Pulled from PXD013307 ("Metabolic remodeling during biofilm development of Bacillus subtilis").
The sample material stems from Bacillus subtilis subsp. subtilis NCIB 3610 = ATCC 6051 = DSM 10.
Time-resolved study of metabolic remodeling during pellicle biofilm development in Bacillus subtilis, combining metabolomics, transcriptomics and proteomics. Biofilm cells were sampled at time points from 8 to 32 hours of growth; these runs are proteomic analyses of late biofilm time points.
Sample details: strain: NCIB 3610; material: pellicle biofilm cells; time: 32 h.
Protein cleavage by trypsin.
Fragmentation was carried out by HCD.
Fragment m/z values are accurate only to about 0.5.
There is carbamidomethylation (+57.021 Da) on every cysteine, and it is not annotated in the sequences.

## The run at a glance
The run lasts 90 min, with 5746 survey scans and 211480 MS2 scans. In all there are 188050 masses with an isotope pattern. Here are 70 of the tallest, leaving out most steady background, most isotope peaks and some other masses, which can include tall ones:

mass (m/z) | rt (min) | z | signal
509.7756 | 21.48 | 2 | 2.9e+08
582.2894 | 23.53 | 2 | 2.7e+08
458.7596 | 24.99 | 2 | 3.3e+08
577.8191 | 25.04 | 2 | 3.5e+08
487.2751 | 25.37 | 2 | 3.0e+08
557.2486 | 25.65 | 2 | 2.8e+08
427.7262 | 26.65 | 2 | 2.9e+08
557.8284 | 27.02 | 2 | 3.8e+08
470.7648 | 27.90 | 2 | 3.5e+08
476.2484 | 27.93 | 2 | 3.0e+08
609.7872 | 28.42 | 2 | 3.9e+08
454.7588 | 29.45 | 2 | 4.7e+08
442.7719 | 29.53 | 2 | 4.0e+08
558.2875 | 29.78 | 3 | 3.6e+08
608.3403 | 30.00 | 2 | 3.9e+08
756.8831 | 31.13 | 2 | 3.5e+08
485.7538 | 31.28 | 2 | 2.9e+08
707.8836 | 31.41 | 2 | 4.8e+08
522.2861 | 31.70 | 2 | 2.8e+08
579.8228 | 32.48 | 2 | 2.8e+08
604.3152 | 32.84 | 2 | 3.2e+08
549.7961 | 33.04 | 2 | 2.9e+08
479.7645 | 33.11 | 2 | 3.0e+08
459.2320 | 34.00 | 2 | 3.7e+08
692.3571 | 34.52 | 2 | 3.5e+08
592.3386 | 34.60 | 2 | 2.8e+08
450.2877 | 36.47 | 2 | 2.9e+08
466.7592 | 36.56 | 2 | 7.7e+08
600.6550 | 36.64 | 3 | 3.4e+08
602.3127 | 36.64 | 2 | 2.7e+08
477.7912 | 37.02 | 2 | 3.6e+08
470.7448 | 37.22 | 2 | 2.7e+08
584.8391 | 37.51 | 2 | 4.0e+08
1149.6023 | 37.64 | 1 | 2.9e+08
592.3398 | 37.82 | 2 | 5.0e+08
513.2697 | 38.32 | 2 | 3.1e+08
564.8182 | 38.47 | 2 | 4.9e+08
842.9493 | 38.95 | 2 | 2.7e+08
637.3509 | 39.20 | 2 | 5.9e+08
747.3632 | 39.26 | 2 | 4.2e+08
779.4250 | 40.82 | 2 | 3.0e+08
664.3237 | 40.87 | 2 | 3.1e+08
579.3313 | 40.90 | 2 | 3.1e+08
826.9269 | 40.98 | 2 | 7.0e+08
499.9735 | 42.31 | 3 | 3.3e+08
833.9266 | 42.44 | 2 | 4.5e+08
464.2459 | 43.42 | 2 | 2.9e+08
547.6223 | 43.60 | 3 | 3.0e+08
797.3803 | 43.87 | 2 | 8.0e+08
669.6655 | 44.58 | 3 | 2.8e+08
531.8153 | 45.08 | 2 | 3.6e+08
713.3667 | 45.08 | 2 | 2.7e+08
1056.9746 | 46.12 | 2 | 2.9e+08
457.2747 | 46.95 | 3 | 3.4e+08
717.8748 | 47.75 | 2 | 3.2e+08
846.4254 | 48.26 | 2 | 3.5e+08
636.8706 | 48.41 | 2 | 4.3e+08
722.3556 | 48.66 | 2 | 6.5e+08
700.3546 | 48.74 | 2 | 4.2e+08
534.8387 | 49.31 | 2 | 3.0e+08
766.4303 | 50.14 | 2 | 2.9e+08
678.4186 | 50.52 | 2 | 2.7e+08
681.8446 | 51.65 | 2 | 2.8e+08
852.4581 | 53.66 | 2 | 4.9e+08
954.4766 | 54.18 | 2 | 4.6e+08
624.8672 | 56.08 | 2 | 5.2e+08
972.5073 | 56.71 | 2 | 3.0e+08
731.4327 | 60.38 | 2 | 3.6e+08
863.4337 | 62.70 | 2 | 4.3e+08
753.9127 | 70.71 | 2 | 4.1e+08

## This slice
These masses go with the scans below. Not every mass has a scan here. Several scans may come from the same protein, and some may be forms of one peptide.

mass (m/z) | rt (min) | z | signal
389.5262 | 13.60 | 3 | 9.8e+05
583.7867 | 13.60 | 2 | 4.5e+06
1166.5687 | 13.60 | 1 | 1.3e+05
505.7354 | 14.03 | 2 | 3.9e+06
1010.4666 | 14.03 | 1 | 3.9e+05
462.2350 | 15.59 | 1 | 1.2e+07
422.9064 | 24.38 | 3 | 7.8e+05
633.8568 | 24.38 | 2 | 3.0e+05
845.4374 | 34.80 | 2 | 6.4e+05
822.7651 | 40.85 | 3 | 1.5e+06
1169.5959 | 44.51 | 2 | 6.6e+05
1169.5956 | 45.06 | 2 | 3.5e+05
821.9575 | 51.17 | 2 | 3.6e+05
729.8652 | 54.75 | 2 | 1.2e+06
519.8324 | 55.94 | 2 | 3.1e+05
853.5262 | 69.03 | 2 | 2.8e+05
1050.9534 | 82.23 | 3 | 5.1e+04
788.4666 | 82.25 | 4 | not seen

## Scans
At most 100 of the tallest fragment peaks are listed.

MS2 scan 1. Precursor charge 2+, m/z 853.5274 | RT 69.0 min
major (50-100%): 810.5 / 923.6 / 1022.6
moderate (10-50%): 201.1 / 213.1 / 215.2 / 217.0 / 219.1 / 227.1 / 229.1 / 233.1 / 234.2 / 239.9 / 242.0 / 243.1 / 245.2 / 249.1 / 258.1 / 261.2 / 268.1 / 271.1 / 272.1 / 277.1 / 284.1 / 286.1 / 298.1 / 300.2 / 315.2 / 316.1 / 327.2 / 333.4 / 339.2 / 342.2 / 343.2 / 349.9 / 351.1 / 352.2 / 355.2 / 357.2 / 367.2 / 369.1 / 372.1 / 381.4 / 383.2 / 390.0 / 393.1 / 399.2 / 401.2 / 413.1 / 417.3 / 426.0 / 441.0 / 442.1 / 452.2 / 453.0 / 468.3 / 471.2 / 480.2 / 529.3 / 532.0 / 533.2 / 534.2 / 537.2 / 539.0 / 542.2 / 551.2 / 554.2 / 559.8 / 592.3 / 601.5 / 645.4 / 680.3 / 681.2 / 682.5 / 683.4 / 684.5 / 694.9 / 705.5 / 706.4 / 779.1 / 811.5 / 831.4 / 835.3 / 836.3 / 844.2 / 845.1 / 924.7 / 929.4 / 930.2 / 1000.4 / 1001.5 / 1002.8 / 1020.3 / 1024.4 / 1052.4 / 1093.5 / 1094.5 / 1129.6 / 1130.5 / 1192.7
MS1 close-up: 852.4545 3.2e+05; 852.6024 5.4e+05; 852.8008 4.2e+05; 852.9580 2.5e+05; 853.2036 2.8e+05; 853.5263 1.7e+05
Ion assignments:
401.2 → y3
810.5 → y8
923.6 → y9
1022.6 → y10
1093.5 → y11
645.4 → y13^2+
316.1 → b3
417.3 → b4
298.1 → b3-H2O
399.2 → b4-H2O
1192.7 → b13 or y12
811.5 → y8 isotope
924.7 → y9 isotope
1094.5 → y11 isotope
Peptide: ALMTPVAVLPAAGLLLR (confidence 0.99)

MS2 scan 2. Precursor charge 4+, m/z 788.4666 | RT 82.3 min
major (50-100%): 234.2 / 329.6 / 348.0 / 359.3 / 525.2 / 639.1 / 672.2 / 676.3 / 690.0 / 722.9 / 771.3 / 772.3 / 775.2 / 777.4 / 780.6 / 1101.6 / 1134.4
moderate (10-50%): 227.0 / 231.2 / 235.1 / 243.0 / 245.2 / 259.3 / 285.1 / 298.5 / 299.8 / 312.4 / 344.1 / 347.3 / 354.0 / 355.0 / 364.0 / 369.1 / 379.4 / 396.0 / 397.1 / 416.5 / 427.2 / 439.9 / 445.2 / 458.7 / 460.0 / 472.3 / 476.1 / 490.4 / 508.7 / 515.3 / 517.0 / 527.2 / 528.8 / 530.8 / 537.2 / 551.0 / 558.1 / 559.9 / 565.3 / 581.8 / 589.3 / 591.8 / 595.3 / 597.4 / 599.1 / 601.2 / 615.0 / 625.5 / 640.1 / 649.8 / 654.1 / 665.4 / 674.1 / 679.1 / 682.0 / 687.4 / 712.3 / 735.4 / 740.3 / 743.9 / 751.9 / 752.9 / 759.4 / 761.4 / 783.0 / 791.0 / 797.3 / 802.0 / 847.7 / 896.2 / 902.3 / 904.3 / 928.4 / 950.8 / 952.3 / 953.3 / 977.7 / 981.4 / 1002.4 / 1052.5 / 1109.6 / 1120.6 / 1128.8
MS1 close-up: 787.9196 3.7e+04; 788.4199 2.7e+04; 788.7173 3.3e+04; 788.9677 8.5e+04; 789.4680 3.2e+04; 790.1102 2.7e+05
Ion assignments:
234.2 → y2
347.3 → y3
775.2 → y8
904.3 → y9
751.9 → y15^2+
Peptide: LRPILMTAIATIGALIPLALGFEGGSQVISK (confidence 0.90)

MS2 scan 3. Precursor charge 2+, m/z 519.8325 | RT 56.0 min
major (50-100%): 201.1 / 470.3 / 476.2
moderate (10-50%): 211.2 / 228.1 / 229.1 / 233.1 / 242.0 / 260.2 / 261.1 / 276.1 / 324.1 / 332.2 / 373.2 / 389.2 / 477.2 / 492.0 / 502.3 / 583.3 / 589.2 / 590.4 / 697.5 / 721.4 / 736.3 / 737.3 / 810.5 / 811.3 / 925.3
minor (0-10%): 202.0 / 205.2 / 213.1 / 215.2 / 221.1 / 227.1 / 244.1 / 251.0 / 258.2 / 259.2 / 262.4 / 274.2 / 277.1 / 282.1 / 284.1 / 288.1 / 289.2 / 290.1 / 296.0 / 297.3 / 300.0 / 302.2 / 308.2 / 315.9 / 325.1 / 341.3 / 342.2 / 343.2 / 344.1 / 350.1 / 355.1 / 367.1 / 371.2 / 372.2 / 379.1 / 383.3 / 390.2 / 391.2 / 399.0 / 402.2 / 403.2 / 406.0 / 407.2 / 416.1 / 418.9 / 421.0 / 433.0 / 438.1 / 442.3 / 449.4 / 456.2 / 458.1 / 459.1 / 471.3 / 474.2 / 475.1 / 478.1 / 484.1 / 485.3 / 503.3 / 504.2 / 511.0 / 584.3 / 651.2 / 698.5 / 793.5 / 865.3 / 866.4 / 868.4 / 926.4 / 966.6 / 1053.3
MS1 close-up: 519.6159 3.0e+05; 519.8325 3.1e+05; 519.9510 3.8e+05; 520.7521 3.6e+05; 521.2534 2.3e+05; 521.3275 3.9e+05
Ion assignments:
260.2 → y2
373.2 → y3
470.3 → y4
583.3 → y5
697.5 → y6
810.5 → y7
406.0 → y7^2+
229.1 → b2
342.2 → b3
456.2 → b4
793.5 → y7-NH3
211.2 → b2-H2O
324.1 → b3-H2O
201.1 → a2
471.3 → y4 isotope
584.3 → y5 isotope
698.5 → y6 isotope
811.3 → y7 isotope
Peptide: DLLNIPIIK (confidence 0.99)

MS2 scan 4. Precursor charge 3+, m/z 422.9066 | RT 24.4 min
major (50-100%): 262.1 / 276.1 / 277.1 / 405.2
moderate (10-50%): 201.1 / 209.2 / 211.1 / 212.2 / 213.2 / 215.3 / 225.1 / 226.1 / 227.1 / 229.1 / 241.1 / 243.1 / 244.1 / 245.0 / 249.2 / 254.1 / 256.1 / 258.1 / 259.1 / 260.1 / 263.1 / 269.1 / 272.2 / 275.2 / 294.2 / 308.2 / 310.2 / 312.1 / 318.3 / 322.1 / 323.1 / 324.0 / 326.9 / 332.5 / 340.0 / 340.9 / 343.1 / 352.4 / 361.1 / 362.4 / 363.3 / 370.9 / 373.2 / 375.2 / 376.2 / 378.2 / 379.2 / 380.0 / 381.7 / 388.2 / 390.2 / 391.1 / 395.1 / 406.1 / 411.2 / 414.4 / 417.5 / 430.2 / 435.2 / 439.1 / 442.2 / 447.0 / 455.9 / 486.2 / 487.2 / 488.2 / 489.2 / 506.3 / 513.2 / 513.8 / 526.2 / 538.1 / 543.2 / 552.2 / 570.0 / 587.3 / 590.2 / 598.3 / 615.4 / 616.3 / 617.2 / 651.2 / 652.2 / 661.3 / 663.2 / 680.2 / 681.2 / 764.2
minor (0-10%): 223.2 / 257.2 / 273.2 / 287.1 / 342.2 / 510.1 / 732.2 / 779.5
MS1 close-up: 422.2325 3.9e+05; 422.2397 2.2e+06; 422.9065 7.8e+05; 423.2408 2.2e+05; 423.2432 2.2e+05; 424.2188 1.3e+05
Ion assignments:
262.1 → y2
375.2 → y3
488.2 → y4
587.3 → y5
294.2 → y5^2+
455.9 → y8^2+
513.2 → y9^2+
570.0 → y10^2+
543.2 → b5
272.2 → b5^2+
680.2 → b6
340.9 → b6^2+
779.5 → b7
390.2 → b7^2+
225.1 → b2-NH3
376.2 → y3 isotope
489.2 → y4 isotope
681.2 → b6 isotope
Peptide: KIDGEHVILDK (confidence 0.99)

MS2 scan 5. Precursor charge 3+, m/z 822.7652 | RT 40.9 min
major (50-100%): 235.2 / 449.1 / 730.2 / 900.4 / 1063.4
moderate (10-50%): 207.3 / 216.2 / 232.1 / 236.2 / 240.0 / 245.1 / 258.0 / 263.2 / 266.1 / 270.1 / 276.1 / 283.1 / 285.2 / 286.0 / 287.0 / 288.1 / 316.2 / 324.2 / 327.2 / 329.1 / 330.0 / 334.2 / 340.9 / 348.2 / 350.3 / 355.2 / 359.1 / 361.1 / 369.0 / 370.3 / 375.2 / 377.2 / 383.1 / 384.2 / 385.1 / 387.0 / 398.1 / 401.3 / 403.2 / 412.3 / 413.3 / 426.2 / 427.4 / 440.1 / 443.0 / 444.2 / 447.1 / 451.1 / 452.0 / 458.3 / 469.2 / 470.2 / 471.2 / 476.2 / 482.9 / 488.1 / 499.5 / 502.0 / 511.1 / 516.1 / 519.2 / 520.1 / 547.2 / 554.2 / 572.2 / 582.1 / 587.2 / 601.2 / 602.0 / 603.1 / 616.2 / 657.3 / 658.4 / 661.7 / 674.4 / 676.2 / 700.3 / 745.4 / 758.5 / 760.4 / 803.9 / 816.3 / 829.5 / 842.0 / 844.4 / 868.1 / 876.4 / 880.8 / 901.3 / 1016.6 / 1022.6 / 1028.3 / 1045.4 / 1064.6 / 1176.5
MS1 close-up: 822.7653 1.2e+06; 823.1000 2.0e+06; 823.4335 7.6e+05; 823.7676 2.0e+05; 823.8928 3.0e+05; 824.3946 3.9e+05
Ion assignments:
403.2 → y3
658.4 → y6
745.4 → y7
844.4 → y8
1016.6 → y10
816.3 → y16^2+
263.2 → b2
334.2 → b3
449.1 → b4
676.2 → b13^2+
245.1 → b2-H2O
235.2 → a2
Peptide: VYADVTGEVTSDNVTAVSAAIQKK (confidence 0.99)

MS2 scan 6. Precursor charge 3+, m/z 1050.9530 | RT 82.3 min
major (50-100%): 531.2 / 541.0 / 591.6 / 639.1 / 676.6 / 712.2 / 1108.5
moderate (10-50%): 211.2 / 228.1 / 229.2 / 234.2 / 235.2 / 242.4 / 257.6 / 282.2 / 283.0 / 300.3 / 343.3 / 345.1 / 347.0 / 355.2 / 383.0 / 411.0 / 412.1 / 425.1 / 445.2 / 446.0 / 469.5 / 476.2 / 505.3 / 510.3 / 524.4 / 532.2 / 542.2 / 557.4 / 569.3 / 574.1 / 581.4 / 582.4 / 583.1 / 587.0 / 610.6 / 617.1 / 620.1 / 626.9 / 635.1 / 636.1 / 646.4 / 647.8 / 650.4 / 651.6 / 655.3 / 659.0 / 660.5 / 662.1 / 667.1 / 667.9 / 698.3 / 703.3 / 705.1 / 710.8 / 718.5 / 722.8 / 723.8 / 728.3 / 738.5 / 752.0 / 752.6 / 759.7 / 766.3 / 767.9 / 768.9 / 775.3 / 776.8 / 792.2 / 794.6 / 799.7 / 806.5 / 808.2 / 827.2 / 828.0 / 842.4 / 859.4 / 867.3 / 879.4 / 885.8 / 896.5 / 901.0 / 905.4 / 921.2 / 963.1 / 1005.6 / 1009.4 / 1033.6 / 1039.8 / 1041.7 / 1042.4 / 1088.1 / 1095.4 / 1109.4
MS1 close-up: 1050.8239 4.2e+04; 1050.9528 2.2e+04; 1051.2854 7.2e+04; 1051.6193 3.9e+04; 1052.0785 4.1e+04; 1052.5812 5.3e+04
The same neutral mass as scan 2, in a different charge state and at about the same time. The peaks in common include that scan's y2, y3, y8 and y15^2+.
Ion assignments:
234.2 → y2
347.0 → y3
574.1 → y5
775.3 → y8
1108.5 → y11
752.0 → y15^2+
896.5 → b8
1009.4 → b9
505.3 → b9^2+
541.0 → b10^2+
591.6 → b11^2+
647.8 → b12^2+
676.6 → b13^2+
712.2 → b14^2+
1109.4 → y11 isotope
Peptide: LRPILMTAIATIGALIPLALGFEGGSQVISK (confidence 0.99)

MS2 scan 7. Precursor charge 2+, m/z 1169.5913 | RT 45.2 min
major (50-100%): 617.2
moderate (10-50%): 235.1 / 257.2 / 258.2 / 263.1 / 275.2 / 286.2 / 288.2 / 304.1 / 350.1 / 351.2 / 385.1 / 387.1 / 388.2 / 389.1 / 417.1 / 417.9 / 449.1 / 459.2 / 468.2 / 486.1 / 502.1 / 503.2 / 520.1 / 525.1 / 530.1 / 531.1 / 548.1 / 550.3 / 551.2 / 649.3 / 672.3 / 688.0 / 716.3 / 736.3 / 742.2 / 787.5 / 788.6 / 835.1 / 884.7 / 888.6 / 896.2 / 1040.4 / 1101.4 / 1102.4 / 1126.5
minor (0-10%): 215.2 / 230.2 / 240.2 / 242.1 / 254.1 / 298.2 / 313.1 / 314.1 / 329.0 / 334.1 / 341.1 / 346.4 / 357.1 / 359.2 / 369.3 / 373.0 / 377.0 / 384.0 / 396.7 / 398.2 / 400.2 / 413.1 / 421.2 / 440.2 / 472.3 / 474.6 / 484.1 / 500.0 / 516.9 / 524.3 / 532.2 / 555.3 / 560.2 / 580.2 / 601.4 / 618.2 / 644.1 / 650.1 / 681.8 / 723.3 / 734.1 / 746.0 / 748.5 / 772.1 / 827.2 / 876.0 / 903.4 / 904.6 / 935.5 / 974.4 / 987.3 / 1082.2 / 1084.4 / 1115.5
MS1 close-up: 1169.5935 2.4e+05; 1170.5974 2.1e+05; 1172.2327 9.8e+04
Relative to scan 5, the neutral mass is about 128.11 Da lighter. Recurring here: that scan's b2, b3 and b4. Shifted by that mass: scan 5's y3 to 275.2 (y2 here), y7 to 617.2 (y6 here), y8 to 716.3 (y7 here), y10 to 888.6 (y9 here).
Ion assignments:
275.2 → y2
388.2 → y3
459.2 → y4
617.2 → y6
716.3 → y7
888.6 → y9
1101.4 → y11
263.1 → b2
334.1 → b3
449.1 → b4
548.1 → b5
649.3 → b6
835.1 → b8
1084.4 → y11-NH3
235.1 → a2
520.1 → a5
530.1 → b5-H2O or y5
618.2 → y6 isotope
1102.4 → y11 isotope
Peptide: VYADVTGEVTSDNVTAVSAAIQK (confidence 0.99)

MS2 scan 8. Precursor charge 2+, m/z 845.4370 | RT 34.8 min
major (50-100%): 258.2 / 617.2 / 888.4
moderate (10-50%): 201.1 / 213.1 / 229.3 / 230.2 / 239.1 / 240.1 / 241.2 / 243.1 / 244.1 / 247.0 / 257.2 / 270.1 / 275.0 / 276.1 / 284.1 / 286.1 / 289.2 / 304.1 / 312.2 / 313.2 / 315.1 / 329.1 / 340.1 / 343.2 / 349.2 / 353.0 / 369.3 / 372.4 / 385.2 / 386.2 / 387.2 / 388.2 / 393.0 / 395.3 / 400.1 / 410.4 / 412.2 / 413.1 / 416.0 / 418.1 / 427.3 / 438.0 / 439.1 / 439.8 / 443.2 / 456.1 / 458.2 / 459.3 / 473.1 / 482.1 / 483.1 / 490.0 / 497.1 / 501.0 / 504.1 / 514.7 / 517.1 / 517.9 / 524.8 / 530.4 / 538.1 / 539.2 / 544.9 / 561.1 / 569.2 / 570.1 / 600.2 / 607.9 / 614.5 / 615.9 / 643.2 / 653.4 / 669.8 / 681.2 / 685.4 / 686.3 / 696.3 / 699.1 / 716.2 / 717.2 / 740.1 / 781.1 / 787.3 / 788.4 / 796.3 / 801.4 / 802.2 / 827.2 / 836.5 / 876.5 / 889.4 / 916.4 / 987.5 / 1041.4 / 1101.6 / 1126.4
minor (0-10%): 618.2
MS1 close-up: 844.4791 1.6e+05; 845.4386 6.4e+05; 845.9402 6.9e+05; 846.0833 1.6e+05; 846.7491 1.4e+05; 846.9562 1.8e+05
Against scan 7, the neutral mass is about 648.31 Da lighter. The peaks in common include scan 7's y2, y3, y4, y6, y7, y9 and y11.
Ion assignments:
275.0 → y2
388.2 → y3
459.3 → y4
530.4 → y5
617.2 → y6
716.2 → y7
787.3 → y8
888.4 → y9
987.5 → y10
1101.6 → y11
286.1 → b3
387.2 → b4
802.2 → b8
456.1 → b5-H2O
258.2 → a3
561.1 → a6
836.5 → precursor-H2O^2+
618.2 → y6 isotope
717.2 → y7 isotope
889.4 → y9 isotope
Peptide: GEVTSDNVTAVSAAIQK (confidence 0.99)

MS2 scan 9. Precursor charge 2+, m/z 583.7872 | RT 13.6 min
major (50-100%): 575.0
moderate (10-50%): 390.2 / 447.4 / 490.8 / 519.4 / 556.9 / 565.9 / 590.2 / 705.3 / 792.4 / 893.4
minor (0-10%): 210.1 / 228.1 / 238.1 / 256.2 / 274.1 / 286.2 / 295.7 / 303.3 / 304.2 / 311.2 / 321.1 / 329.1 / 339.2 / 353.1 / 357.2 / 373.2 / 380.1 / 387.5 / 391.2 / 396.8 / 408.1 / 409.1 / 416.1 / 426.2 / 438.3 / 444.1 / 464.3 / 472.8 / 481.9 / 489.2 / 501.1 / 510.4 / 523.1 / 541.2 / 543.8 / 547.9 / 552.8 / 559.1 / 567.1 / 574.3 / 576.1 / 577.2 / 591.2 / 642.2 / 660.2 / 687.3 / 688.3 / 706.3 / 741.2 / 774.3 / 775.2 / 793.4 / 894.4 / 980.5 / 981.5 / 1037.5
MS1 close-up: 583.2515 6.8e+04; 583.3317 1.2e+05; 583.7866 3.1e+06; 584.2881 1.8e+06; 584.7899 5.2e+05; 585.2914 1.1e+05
Ion assignments:
303.3 → y2
390.2 → y3
489.2 → y4
590.2 → y5
705.3 → y6
792.4 → y7
396.8 → y7^2+
893.4 → y8
447.4 → y8^2+
980.5 → y9
490.8 → y9^2+
519.4 → y10^2+
274.1 → b3
286.2 → y2-NH3
373.2 → y3-NH3
774.3 → y7-H2O
256.2 → b3-H2O
357.2 → b4-H2O
660.2 → b7-H2O
575.0 → precursor-H2O^2+
391.2 → y3 isotope
591.2 → y5 isotope
706.3 → y6 isotope
775.2 → y7-H2O isotope
793.4 → y7 isotope
894.4 → y8 isotope
981.5 → y9 isotope
Peptide: EGSTSDTVSKR (confidence 0.99)

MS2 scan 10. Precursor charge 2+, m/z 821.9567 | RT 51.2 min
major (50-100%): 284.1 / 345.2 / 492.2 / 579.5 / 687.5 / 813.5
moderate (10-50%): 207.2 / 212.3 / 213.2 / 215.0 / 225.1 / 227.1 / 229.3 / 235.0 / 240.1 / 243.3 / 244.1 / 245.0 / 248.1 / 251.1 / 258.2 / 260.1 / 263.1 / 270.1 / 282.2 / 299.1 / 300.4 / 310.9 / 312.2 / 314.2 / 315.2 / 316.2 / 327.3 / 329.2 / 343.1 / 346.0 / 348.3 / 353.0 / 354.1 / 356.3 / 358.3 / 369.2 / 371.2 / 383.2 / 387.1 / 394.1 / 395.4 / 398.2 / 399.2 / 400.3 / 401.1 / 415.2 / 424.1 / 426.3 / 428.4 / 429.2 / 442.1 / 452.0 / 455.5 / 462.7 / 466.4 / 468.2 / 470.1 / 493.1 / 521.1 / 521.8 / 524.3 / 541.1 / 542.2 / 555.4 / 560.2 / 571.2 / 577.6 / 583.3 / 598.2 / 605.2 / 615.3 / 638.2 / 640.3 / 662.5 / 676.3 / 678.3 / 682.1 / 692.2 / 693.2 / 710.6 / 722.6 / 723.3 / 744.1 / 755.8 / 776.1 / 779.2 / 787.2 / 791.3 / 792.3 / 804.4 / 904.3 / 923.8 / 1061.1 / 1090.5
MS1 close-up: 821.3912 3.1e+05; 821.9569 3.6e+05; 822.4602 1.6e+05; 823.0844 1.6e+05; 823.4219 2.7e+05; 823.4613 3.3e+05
Ion assignments:
248.1 → y2
345.2 → y3
492.2 → y4
605.2 → y5
692.2 → y6
791.3 → y7
904.3 → y8
1090.5 → y10
687.5 → y13^2+
722.6 → y14^2+
270.1 → b3
493.1 → y4 isotope
792.3 → y7 isotope
Peptide: VVAPADGEIVSIFPTK (confidence 0.99)

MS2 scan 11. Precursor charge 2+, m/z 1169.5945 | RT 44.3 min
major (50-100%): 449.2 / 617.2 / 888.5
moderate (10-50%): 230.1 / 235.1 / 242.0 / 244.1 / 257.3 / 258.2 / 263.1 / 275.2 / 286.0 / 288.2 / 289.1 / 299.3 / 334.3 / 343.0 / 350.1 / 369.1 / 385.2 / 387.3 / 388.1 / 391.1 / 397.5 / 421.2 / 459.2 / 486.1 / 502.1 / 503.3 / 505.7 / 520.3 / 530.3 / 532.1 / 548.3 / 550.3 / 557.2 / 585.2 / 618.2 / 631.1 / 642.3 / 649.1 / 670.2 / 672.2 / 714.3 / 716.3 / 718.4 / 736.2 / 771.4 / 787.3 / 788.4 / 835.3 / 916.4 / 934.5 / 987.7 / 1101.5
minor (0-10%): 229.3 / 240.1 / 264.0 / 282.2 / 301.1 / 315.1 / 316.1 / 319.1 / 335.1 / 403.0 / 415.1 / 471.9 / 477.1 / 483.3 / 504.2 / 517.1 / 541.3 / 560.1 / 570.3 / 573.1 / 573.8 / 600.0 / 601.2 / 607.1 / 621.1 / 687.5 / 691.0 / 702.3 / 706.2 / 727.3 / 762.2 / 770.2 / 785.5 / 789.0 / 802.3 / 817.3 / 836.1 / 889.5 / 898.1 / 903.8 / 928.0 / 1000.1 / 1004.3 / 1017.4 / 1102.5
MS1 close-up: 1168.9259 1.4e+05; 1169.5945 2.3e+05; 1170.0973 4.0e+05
The same precursor as scan 7. The peaks in common include scan 7's b8, y2, y3, y4, y6, y7, y9 and y11.
Ion assignments:
275.2 → y2
388.1 → y3
459.2 → y4
530.3 → y5
617.2 → y6
716.3 → y7
787.3 → y8
888.5 → y9
987.7 → y10
1101.5 → y11
263.1 → b2
334.3 → b3
449.2 → b4
548.3 → b5
706.2 → b7
835.3 → b8
934.5 → b9
316.1 → b3-H2O
817.3 → b8-H2O
916.4 → b9-H2O
1017.4 → b10-H2O
235.1 → a2
421.2 → a4
520.3 → a5
621.1 → a6
618.2 → y6 isotope
788.4 → y8 isotope
836.1 → b8 isotope
889.5 → y9 isotope
1102.5 → y11 isotope
Peptide: VYADVTGEVTSDNVTAVSAAIQK (confidence 0.99)

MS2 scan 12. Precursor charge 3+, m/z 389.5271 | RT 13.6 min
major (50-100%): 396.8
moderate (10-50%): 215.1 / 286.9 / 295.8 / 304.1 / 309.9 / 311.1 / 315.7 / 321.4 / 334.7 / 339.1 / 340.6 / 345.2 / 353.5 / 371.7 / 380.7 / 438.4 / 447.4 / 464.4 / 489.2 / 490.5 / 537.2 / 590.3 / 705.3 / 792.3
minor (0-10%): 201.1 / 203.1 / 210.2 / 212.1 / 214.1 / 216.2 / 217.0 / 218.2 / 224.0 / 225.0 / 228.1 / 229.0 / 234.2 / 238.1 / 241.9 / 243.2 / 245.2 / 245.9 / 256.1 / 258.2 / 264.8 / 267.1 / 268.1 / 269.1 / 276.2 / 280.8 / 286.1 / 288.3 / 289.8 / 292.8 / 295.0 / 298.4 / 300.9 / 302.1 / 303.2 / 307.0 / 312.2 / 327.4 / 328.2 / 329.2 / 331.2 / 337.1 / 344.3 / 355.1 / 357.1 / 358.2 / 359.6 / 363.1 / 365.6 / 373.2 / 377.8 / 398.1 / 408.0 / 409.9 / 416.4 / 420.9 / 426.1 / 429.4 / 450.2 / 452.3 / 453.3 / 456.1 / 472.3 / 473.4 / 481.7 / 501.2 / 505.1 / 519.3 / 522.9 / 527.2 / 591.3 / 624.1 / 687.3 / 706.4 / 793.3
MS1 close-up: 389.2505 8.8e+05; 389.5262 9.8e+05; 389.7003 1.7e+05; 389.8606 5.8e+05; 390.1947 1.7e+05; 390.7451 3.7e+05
The same neutral mass as scan 9, at another charge and at about the same time. Recurring here: scan 9's y4, y5, y6, y7, y7^2+, y8^2+, y9^2+ and y10^2+.
Ion assignments:
303.2 → y2
489.2 → y4
590.3 → y5
295.8 → y5^2+
705.3 → y6
353.5 → y6^2+
792.3 → y7
396.8 → y7^2+
447.4 → y8^2+
490.5 → y9^2+
519.3 → y10^2+
286.1 → y2-NH3
256.1 → b3-H2O
591.3 → y5 isotope
706.4 → y6 isotope
793.3 → y7 isotope
Peptide: EGSTSDTVSKR (confidence 0.99)

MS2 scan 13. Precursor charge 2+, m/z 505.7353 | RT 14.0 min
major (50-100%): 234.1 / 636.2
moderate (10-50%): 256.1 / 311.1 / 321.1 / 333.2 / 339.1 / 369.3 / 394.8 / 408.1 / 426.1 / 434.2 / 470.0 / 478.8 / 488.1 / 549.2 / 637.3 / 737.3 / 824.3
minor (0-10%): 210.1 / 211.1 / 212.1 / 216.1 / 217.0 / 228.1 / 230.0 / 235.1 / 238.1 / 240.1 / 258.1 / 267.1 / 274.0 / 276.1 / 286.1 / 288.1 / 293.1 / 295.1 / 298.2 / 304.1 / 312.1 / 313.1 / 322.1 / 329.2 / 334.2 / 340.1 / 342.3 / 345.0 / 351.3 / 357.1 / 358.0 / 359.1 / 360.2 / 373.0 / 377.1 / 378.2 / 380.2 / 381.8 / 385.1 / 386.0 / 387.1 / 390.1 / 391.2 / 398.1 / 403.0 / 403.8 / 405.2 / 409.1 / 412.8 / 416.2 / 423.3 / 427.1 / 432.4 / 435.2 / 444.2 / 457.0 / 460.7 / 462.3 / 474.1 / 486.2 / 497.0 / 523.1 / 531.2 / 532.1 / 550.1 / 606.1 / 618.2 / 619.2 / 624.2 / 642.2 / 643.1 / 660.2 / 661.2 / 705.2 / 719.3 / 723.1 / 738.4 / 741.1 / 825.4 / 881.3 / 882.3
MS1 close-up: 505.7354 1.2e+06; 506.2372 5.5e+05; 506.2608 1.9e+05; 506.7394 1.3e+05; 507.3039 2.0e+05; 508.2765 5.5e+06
Against scan 12, the neutral mass is about 156.10 Da lighter. Moved by the same mass, divided by the ion's charge: that scan's y4 to 333.2 (y3 here), y5 to 434.2 (y4 here), y6 to 549.2 (y5 here), y7 to 636.2 (y6 here), y8^2+ to 369.3 (y7^2+ here).
Ion assignments:
234.1 → y2
333.2 → y3
434.2 → y4
549.2 → y5
636.2 → y6
737.3 → y7
369.3 → y7^2+
824.3 → y8
881.3 → y9
274.0 → b3
216.1 → y2-H2O
531.2 → y5-H2O
618.2 → y6-H2O
719.3 → y7-H2O
256.1 → b3-H2O
357.1 → b4-H2O
660.2 → b7-H2O
358.0 → b4-H2O isotope
435.2 → y4 isotope
550.1 → y5 isotope
637.3 → y6 isotope
661.2 → b7-H2O isotope
738.4 → y7 isotope
825.4 → y8 isotope
882.3 → y9 isotope
Peptide: EGSTSDTVSK (confidence 0.99)

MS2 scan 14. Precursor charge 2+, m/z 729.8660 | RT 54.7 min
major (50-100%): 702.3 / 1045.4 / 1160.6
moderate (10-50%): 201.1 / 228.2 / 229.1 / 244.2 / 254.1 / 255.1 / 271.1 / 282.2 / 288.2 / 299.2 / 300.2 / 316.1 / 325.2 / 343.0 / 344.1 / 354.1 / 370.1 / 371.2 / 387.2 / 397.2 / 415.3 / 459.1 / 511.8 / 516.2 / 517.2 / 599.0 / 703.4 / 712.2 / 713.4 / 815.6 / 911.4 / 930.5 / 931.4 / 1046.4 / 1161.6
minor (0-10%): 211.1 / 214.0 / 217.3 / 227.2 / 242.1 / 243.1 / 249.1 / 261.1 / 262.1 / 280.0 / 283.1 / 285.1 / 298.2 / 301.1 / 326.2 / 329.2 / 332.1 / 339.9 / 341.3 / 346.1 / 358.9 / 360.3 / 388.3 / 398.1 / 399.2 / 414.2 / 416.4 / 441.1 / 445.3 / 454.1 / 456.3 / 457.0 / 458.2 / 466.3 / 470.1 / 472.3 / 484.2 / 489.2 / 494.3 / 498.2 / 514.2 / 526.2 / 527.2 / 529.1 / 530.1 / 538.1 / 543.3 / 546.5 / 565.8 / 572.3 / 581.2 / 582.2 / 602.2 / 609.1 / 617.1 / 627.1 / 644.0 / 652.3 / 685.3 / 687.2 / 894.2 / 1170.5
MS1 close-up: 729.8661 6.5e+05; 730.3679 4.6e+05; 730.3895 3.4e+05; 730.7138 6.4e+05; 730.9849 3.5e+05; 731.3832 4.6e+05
Ion assignments:
288.2 → y2
387.2 → y3
516.2 → y4
702.3 → y5
815.6 → y6
930.5 → y7
1045.4 → y8
1160.6 → y9
299.2 → b3
414.2 → b4
529.1 → b5
370.1 → y3-NH3
498.2 → y4-H2O
282.2 → b3-NH3
397.2 → b4-NH3
627.1 → b6-NH3
271.1 → a3 or y2-NH3
685.3 → y5-NH3 or y11-H2O^2+
388.3 → y3 isotope
517.2 → y4 isotope
703.4 → y5 isotope
931.4 → y7 isotope
1046.4 → y8 isotope
1161.6 → y9 isotope
Peptide: ANLDDDIWEVIR (confidence 0.99)

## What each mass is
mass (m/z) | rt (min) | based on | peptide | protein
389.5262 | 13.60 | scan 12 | EGSTSDTVSKR | swrC
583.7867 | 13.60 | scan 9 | EGSTSDTVSKR | swrC
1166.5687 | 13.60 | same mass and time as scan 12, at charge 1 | EGSTSDTVSKR | swrC
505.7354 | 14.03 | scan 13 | EGSTSDTVSK | swrC
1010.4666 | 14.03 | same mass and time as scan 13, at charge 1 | EGSTSDTVSK | swrC
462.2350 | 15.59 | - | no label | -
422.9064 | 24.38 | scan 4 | KIDGEHVILDK | treR
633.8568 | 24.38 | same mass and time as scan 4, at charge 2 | KIDGEHVILDK | treR
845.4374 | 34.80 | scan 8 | GEVTSDNVTAVSAAIQK | swrC
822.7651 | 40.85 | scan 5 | VYADVTGEVTSDNVTAVSAAIQKK | swrC
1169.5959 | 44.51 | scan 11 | VYADVTGEVTSDNVTAVSAAIQK | swrC
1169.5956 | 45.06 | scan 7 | VYADVTGEVTSDNVTAVSAAIQK | swrC
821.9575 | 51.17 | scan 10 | VVAPADGEIVSIFPTK | gamP
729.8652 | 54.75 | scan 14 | ANLDDDIWEVIR | treR
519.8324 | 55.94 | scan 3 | DLLNIPIIK | gamP
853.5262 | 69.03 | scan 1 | ALMTPVAVLPAAGLLLR | gamP
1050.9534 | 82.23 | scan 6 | LRPILMTAIATIGALIPLALGFEGGSQVISK | swrC
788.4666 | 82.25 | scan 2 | LRPILMTAIATIGALIPLALGFEGGSQVISK | swrC

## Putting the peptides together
- Scans 1, 3 and 10: 3 peptides of PTS system glucosamine-specific EIICBA component (gamP, P39816). These scans cover residues 15-31, 36-44 and 536-551 of its 631 residues.
- Scans 2, 5, 6, 7, 8, 9, 11, 12 and 13: 6 peptides of Swarming motility protein SwrC (swrC, O31501). These scans cover residues 818-828, 832-855 and 981-1011 of its 1052 residues.
- Scans 4 and 14: 2 peptides of HTH-type transcriptional regulator TreR (treR, P39796). These scans cover residues 117-128 and 131-141 of its 238 residues.